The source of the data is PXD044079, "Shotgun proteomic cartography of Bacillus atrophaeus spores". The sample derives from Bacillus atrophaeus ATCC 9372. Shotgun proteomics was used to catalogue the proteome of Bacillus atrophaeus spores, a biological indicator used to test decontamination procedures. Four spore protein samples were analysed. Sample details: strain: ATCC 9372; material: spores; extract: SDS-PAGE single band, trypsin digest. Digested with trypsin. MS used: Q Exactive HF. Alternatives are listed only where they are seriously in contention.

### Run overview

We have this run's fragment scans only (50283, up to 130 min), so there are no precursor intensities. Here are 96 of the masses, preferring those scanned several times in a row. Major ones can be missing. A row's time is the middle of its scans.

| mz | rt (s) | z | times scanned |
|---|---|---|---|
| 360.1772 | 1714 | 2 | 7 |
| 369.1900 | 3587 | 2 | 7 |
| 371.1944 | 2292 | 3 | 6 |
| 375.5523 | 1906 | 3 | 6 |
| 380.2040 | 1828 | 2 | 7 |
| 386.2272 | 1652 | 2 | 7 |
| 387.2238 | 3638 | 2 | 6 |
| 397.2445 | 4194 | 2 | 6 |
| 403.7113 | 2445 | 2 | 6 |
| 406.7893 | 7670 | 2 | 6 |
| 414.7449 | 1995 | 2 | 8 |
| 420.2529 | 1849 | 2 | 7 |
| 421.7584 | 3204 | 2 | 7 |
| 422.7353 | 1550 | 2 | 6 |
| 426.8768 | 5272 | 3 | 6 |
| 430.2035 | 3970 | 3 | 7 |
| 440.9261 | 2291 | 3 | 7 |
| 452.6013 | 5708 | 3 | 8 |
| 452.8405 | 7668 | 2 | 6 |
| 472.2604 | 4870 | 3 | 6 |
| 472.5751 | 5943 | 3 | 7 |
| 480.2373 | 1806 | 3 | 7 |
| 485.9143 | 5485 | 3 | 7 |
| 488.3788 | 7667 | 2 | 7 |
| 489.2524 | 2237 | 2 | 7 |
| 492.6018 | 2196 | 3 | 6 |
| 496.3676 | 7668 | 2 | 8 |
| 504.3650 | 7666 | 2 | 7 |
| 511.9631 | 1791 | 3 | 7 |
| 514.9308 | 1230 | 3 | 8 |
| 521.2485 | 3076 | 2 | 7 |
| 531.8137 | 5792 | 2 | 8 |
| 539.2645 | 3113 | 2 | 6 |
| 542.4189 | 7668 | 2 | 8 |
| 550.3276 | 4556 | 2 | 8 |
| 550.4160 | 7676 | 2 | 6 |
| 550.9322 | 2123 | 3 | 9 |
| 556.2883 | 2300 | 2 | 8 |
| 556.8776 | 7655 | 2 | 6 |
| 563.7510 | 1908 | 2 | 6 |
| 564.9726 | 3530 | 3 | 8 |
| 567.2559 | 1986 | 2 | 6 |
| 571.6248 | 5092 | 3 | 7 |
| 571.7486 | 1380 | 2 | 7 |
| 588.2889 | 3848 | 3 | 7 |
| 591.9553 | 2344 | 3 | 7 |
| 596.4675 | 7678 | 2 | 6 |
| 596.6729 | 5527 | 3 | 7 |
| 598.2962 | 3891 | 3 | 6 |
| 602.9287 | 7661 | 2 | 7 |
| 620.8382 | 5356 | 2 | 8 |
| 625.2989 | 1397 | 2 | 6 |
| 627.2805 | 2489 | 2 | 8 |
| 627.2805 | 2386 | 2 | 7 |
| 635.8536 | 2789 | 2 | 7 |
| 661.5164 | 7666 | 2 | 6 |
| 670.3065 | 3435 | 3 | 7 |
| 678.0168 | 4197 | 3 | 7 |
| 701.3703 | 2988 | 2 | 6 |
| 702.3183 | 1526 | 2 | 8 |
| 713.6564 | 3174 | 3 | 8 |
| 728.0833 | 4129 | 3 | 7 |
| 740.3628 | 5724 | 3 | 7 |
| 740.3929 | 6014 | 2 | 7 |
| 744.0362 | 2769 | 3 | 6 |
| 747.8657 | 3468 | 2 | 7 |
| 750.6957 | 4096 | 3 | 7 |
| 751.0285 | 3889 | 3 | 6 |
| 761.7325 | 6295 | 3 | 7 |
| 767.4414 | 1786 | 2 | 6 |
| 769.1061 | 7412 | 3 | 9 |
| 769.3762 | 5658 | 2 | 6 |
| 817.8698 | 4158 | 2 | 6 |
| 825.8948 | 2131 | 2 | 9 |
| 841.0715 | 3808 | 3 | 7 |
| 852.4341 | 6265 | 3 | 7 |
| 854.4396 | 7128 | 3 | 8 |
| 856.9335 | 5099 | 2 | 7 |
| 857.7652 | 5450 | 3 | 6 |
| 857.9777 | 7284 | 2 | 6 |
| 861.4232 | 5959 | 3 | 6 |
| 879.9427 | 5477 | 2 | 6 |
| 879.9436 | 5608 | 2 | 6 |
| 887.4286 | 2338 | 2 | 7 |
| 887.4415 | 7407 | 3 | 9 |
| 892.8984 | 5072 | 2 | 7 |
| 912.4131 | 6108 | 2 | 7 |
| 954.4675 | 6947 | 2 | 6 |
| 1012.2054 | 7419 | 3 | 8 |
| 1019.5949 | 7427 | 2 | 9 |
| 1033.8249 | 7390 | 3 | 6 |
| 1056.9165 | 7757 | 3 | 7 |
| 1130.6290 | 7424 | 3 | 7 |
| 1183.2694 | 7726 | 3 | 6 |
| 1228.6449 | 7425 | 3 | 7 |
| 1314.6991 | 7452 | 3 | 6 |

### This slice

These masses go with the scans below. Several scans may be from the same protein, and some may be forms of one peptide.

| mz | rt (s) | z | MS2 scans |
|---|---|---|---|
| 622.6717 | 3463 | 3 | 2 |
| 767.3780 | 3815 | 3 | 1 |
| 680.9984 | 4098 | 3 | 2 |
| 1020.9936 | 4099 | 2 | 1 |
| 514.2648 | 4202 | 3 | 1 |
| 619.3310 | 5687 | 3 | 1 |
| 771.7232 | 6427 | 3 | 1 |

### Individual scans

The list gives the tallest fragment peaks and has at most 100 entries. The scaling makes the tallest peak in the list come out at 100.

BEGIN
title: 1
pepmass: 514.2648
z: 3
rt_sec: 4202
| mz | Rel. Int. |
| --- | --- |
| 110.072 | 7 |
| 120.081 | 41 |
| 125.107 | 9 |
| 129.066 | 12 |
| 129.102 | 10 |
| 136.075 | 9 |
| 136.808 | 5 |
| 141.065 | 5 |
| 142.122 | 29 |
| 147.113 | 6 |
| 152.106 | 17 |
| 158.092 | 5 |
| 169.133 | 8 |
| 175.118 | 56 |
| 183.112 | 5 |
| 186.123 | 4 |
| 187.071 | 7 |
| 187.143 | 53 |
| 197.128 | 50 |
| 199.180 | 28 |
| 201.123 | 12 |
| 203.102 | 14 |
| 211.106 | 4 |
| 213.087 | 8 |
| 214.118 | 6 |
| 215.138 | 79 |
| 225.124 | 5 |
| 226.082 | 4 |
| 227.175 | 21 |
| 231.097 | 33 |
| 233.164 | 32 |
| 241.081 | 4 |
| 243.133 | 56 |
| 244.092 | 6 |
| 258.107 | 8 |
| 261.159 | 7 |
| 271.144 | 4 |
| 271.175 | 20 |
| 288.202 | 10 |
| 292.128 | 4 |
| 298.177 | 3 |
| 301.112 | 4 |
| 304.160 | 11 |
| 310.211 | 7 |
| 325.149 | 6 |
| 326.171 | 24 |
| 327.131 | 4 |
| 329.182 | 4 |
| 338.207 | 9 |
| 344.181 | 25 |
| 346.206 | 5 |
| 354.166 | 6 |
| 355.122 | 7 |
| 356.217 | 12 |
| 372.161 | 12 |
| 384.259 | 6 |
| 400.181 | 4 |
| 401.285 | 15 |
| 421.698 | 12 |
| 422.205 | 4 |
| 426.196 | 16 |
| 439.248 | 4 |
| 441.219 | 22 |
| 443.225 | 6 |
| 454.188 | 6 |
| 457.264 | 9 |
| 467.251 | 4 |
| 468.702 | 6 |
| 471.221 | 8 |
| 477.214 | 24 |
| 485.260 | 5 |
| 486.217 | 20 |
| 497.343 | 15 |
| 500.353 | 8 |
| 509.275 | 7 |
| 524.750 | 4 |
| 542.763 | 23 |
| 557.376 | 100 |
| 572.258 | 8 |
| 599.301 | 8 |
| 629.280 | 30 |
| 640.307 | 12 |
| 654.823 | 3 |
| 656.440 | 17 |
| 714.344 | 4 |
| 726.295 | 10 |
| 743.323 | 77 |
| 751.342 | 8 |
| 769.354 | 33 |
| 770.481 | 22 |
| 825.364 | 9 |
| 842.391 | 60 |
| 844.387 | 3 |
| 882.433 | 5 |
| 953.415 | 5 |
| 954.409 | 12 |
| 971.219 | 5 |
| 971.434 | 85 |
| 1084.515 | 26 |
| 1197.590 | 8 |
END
Best hit: LTELIEVNGMHER (0.99)
Peak assignments: imm H = 110.07 | y1-NH3 = 158.09 | y1 = 175.12 | internal VN-CO = 186.12 | a2 = 187.14 | b2-H2O = 197.13 | internal LI-CO = 199.18 | internal TE-CO = 203.10 | internal TE-H2O = 213.09 | internal VN = 214.12 | b2 = 215.14 | internal EL-H2O = 225.12 | internal LI = 227.18 | internal TE = 231.10 | internal EL = 243.13 | y2 = 304.16 | b3-H2O = 326.17 | internal ELI-H2O = 338.21 | b3 = 344.18 | internal ELI = 356.22 | y6^2 = 372.16 | internal EVNG = 400.18 | y7^2 = 421.70 | b4-H2O = 439.25 | y3 = 441.22 | b4 = 457.26 | y8-H2O^2 = 477.21 | internal ELIE = 485.26 | y8^2 = 486.22 | y9^2 = 542.76 | y4 = 572.26 | y10^2 = 599.30 | y5 = 629.28 | y11-H2O^2 = 654.82 | y12^2 = 714.34 | y6-NH3 = 726.30 | y6 = 743.32 | y7-NH3 = 825.36 | y7 = 842.39 | y8-H2O = 953.42 | y8-NH3 = 954.41 | y8 = 971.43 | y9 = 1084.52 | y10 = 1197.59

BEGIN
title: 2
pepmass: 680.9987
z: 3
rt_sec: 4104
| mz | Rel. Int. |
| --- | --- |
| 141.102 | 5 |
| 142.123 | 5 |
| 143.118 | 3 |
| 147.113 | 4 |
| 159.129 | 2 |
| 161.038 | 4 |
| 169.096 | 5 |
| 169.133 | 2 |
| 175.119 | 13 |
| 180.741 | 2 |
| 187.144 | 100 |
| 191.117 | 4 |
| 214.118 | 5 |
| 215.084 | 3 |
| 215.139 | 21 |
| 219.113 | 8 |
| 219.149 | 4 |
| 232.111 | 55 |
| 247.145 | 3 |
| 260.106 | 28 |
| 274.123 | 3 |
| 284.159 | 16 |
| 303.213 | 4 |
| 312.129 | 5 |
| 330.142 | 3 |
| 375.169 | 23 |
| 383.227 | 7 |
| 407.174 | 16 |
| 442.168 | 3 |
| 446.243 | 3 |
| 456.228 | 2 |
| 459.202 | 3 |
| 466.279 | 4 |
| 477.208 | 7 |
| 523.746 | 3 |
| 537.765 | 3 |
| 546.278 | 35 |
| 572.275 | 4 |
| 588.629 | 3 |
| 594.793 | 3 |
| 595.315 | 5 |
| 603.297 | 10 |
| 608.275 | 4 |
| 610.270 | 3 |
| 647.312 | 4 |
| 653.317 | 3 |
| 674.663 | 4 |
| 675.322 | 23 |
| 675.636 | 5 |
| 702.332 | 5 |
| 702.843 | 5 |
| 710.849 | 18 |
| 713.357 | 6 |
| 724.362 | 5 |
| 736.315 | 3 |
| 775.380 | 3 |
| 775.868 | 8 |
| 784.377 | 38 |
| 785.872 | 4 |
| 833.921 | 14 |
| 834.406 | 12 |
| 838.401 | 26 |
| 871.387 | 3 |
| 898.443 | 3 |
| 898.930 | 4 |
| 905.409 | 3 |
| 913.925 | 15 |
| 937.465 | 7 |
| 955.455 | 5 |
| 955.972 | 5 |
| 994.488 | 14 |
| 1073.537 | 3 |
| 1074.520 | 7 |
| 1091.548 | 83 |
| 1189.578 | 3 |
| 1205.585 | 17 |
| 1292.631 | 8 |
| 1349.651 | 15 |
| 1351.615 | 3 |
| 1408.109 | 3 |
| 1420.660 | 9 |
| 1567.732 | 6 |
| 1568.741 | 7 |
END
Best hit: TIC[+57.0215]VFAGSNPGVNEEYKR (0.99)
Peak assignments: y1 = 175.12 | a2 = 187.14 | internal FA-CO = 191.12 | internal VN = 214.12 | b2 = 215.14 | internal FA = 219.11 | internal VF-CO = 219.15 | internal C[+57.0215]V-CO = 232.11 | internal VF = 247.15 | internal C[+57.0215]V = 260.11 | internal IC[+57.0215] = 274.12 | y2 = 303.21 | internal AGSN = 330.14 | b3 = 375.17 | internal C[+57.0215]VF = 407.17 | b4-H2O = 456.23 | y3 = 466.28 | y9-NH3^2 = 537.77 | y9^2 = 546.28 | y10-NH3^2 = 594.79 | y4 = 595.32 | y10^2 = 603.30 | y17^3 = 647.31 | y12^2 = 675.32 | y13-NH3^2 = 702.33 | y13^2 = 710.85 | y5 = 724.36 | y14-H2O^2 = 775.38 | y14-NH3^2 = 775.87 | y14^2 = 784.38 | y15^2 = 833.92 | y6 = 838.40 | y16-NH3^2 = 905.41 | y16^2 = 913.93 | y7 = 937.47 | y8 = 994.49 | y9-H2O = 1073.54 | y9-NH3 = 1074.52 | y9 = 1091.55 | y10 = 1205.59 | y11 = 1292.63 | y12 = 1349.65 | y13 = 1420.66 | y14 = 1567.73 | y14 13C = 1568.74

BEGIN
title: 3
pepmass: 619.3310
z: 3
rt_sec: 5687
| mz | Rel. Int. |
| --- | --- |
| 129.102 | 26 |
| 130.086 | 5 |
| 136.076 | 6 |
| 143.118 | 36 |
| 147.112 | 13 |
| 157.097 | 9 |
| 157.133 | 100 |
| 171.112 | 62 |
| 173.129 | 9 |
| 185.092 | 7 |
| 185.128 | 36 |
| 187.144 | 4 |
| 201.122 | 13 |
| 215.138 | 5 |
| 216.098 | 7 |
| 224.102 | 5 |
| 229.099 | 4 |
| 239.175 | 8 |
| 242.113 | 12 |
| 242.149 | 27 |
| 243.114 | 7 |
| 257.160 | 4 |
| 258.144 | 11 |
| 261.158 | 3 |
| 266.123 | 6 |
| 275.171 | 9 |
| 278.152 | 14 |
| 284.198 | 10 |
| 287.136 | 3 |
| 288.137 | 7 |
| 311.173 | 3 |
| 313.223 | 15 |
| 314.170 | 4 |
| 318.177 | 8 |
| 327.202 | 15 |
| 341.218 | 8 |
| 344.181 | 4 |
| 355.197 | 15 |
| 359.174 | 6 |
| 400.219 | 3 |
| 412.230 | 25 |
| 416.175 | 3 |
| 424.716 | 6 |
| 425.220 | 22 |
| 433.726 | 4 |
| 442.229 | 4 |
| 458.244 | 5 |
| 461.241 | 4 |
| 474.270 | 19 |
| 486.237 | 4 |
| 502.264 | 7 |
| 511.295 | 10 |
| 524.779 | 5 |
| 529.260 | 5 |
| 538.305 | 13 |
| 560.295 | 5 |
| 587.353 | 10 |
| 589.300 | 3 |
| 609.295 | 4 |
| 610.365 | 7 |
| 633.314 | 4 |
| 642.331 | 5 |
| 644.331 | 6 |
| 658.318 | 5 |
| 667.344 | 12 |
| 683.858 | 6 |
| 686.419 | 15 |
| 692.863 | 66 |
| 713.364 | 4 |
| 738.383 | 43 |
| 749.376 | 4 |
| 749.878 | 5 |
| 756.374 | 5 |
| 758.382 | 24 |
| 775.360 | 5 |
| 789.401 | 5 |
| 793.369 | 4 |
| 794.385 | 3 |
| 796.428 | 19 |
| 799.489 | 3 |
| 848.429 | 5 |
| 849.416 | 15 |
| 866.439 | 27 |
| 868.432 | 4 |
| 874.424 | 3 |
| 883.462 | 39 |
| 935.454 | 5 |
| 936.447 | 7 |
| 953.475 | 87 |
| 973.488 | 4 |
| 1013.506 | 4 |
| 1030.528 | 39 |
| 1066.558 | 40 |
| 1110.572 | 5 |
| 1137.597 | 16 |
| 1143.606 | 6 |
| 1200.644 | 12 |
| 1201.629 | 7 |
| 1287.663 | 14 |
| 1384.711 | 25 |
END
Best hit: AIGVMPSGLFSGEVVHQK (0.99)
Peak assignments: y1-H2O = 129.10 | y1-NH3 = 130.09 | internal IG-CO = 143.12 | y1 = 147.11 | internal GV = 157.10 | a2 = 157.13 | internal IG = 171.11 | internal PS = 185.09 | b2 = 185.13 | internal PSG-H2O = 224.10 | internal MP = 229.10 | internal PSG = 242.11 | b3 = 242.15 | y2-H2O = 257.16 | y2-NH3 = 258.14 | internal LF = 261.16 | internal HQ = 266.12 | y2 = 275.17 | internal GVM = 288.14 | a4 = 313.22 | b4 = 341.22 | internal PSGL = 355.20 | y3 = 412.23 | y8^2 = 442.23 | internal PSGLF = 502.26 | y4 = 511.30 | internal PSGLFS = 589.30 | y5 = 610.37 | y12^2 = 644.33 | y13-H2O^2 = 683.86 | y13^2 = 692.86 | b8 = 713.36 | y14-H2O^2 = 749.38 | y14-H2O^2 13C = 749.88 | y14^2 = 758.38 | y7 = 796.43 | y8-NH3 = 866.44 | y8 = 883.46 | y9-NH3 = 1013.51 | y9 = 1030.53 | y10 = 1143.61 | y11 = 1200.64 | y12 = 1287.66 | y13 = 1384.71
Likely interfering peptide: ITEIANNAGATIVIGVGGGK (3+, m/z 619.01): b2 = 215.14 | y4 = 318.18 | b3 = 344.18 | y7 = 587.35 | y8 = 686.42

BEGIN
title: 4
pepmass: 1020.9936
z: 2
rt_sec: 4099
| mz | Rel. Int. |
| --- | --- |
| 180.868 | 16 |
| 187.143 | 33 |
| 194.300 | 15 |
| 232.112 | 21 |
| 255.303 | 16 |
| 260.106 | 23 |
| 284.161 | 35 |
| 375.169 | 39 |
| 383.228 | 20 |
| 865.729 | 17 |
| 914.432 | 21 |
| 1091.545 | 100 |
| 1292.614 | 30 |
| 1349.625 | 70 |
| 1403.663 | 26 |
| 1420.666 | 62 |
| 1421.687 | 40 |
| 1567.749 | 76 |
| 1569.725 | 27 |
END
Same neutral mass as scan 2, in a different charge state and at about the same time. Recurring here: scan 2's b3, y9, y11, y12, y13 and y14.
Best hit: TIC[+57.0215]VFAGSNPGVNEEYKR (0.90)
Peak assignments: a2 = 187.14 | internal C[+57.0215]V-CO = 232.11 | internal C[+57.0215]V = 260.11 | b3 = 375.17 | y9 = 1091.55 | y11 = 1292.61 | y12 = 1349.63 | y13-NH3 = 1403.66 | y13 = 1420.67 | y14 = 1567.75

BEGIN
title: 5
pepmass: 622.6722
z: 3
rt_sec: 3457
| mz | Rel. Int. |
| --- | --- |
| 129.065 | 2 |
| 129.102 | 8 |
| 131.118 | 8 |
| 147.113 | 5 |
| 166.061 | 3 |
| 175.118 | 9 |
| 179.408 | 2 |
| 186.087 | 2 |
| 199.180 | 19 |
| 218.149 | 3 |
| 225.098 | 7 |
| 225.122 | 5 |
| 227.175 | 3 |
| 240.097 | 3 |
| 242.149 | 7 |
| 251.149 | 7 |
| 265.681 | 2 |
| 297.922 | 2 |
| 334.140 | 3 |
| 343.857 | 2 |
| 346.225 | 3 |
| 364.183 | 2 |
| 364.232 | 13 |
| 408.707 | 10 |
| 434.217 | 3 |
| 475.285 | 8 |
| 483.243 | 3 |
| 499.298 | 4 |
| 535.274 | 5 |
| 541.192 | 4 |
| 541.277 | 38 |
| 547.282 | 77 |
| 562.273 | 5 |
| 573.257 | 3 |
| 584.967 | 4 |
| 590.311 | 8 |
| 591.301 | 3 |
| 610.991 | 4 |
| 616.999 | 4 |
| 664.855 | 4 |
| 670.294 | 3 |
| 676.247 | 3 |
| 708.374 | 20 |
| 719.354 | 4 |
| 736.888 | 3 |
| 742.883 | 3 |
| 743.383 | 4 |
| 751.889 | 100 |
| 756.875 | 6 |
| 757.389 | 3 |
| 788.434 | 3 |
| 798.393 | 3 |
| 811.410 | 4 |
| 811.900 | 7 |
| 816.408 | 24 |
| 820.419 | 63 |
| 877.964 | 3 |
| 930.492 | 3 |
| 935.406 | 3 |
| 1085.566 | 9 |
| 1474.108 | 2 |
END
Best hit: LIHSSSRPAELIQQMR (0.99)
Peak assignments: y1 = 175.12 | a2 = 199.18 | internal HS = 225.10 | b2 = 227.18 | internal IQ = 242.15 | internal IH = 251.15 | b3-H2O = 346.23 | b3 = 364.23 | y3 = 434.22 | y14^3 = 547.28 | y4 = 562.27 | precursor-NH3^3 = 617.00 | y11^2 = 664.86 | y12^2 = 708.37 | y13-H2O^2 = 742.88 | y13-NH3^2 = 743.38 | y13^2 = 751.89 | y6 = 788.43 | y14-H2O^2 = 811.41 | y14-NH3^2 = 811.90 | y14^2 = 820.42 | y9 = 1085.57

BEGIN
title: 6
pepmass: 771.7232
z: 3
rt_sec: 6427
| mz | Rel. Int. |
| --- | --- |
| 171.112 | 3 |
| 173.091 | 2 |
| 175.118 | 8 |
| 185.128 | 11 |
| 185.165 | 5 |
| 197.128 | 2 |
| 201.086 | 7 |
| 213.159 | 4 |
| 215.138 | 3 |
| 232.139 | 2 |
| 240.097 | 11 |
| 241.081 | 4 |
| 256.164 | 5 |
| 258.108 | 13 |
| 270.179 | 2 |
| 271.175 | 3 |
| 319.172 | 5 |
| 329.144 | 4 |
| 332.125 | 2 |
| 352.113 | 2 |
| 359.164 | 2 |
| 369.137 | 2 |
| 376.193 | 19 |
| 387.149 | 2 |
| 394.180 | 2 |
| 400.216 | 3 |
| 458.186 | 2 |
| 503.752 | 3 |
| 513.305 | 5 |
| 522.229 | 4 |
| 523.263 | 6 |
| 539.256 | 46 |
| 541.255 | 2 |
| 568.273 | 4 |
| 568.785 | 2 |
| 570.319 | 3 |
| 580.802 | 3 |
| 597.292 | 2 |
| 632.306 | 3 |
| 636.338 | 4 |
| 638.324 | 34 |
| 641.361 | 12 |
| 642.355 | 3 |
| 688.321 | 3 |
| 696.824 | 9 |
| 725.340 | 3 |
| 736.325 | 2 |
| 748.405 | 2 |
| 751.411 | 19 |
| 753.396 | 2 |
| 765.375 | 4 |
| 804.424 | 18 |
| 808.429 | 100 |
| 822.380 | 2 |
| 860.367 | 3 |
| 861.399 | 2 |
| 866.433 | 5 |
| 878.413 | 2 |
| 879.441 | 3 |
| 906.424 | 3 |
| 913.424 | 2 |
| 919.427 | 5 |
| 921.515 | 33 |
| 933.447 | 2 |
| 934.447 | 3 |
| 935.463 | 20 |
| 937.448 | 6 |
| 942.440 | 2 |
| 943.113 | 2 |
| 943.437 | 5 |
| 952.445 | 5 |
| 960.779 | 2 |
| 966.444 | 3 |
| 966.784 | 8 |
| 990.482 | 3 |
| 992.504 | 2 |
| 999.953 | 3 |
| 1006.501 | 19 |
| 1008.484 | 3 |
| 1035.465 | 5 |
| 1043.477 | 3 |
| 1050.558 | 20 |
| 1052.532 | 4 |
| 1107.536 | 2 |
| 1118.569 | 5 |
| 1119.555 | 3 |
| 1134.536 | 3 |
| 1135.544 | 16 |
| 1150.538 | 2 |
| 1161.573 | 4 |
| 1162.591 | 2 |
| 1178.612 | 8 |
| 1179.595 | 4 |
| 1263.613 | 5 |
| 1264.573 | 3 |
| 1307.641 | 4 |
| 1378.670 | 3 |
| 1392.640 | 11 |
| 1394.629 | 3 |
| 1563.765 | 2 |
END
Best hit: KAAELGAYMAEQEIGLVYGGSR (0.99)
Peak assignments: internal LG = 171.11 | internal AE-CO = 173.09 | y1 = 175.12 | internal LV-CO = 185.17 | internal AE = 201.09 | internal LV = 213.16 | internal EQ-H2O = 240.10 | internal EQ = 258.11 | internal GLV = 270.18 | b3 = 271.18 | y3 = 319.17 | internal AEQ = 329.14 | internal MAE = 332.13 | y4-NH3 = 359.16 | internal EQE-H2O = 369.14 | y4 = 376.19 | internal EQE = 387.15 | b4 = 400.22 | internal AEQE = 458.19 | b10^2 = 503.75 | b5 = 513.31 | y5-NH3 = 522.23 | y5 = 539.26 | b11^2 = 568.27 | b6 = 570.32 | y11-H2O^2 = 580.80 | b12^2 = 632.31 | y6 = 638.32 | b7 = 641.36 | b13-NH3^2 = 688.32 | b13^2 = 696.82 | y7 = 751.41 | b8 = 804.42 | y8 = 808.43 | b17-NH3^2 = 879.44 | y9 = 921.52 | b9 = 935.46 | b10 = 1006.50 | y10 = 1050.56 | b11 = 1135.54 | y11-NH3 = 1161.57 | y11 = 1178.61 | b12 = 1263.61 | y12 = 1307.64 | b13 = 1392.64

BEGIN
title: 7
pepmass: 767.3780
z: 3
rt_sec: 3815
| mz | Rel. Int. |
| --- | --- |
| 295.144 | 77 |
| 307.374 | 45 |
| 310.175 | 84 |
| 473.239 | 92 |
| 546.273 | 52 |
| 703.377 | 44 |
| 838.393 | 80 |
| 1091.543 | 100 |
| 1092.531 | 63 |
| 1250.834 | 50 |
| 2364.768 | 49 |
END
Relative to scan 2, the neutral mass is about 259.14 Da heavier. The peaks in common include that scan's y6, y9 and y9^2.
Best hit: MKTIC[+57.0215]VFAGSNPGVNEEYKR (0.60); another sequence or form (0.40)
Peak assignments: y9^2 = 546.27 | y6 = 838.39 | y9 = 1091.54

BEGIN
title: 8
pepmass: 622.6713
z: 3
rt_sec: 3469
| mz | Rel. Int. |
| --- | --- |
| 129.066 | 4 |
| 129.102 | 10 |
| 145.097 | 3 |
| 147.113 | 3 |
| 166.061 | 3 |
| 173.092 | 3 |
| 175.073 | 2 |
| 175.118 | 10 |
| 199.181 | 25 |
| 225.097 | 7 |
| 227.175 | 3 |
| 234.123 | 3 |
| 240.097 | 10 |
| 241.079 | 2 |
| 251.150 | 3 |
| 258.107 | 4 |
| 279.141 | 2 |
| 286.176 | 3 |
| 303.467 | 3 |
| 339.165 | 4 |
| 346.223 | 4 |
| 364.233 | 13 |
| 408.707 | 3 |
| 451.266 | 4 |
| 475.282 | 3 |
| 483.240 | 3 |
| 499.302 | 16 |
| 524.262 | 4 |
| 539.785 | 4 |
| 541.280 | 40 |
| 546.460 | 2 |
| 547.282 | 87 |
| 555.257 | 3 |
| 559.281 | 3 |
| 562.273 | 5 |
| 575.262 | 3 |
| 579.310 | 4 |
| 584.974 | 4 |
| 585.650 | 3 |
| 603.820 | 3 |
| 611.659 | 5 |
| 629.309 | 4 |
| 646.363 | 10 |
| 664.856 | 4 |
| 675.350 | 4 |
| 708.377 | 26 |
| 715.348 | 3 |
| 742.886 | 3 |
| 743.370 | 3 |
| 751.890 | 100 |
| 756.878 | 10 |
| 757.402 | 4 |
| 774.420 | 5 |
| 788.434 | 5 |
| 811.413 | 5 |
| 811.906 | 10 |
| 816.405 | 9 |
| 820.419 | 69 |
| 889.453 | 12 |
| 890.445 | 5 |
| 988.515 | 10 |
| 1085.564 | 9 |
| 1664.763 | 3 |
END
The same precursor as scan 5 and at about the same time. The peaks in common include that scan's y4, y6, y9, y11^2, y12^2, y13^2, y14^2 and y14^3.
Best hit: LIHSSSRPAELIQQMR (0.99)
Peak assignments: y1 = 175.12 | a2 = 199.18 | internal HS = 225.10 | b2 = 227.18 | internal IH = 251.15 | b3-H2O = 346.22 | b3 = 364.23 | b4 = 451.27 | b10^2 = 539.79 | y14^3 = 547.28 | y4 = 562.27 | y15^3 = 584.97 | y11^2 = 664.86 | y5 = 675.35 | y12^2 = 708.38 | y13-H2O^2 = 742.89 | y13-NH3^2 = 743.37 | y13^2 = 751.89 | y6 = 788.43 | y14-H2O^2 = 811.41 | y14-NH3^2 = 811.91 | y14^2 = 820.42 | y8 = 988.52 | y9 = 1085.56

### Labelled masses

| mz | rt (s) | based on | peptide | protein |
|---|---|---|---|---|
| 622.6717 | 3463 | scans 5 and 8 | LIHSSSRPAELIQQMR | Cytokinin riboside 5'-monophosphate phosphoribohydrolase (A0ABM5M1N2) |
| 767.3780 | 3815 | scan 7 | MKTIC[+57.0215]VFAGSNPGVNEEYKR (uncertain) | Cytokinin riboside 5'-monophosphate phosphoribohydrolase (A0ABM5M1N2), if the peptide is right |
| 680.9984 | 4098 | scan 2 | TIC[+57.0215]VFAGSNPGVNEEYKR | Cytokinin riboside 5'-monophosphate phosphoribohydrolase (A0ABM5M1N2) |
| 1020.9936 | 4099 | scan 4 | TIC[+57.0215]VFAGSNPGVNEEYKR | Cytokinin riboside 5'-monophosphate phosphoribohydrolase (A0ABM5M1N2) |
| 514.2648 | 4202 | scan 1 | LTELIEVNGMHER | Cytokinin riboside 5'-monophosphate phosphoribohydrolase (A0ABM5M1N2) |
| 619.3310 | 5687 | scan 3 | AIGVMPSGLFSGEVVHQK | Cytokinin riboside 5'-monophosphate phosphoribohydrolase (A0ABM5M1N2) |
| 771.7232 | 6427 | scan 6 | KAAELGAYMAEQEIGLVYGGSR | Cytokinin riboside 5'-monophosphate phosphoribohydrolase (A0ABM5M1N2) |

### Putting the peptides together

- Scans 1, 2, 3, 4, 5, 6 and 8: 5 peptides of Cytokinin riboside 5'-monophosphate phosphoribohydrolase (BATR1942_15220, A0ABM5M1N2). These scans cover residues 3-42, 60-90 and 162-177 of its 191 residues. Scan 7 may belong here too.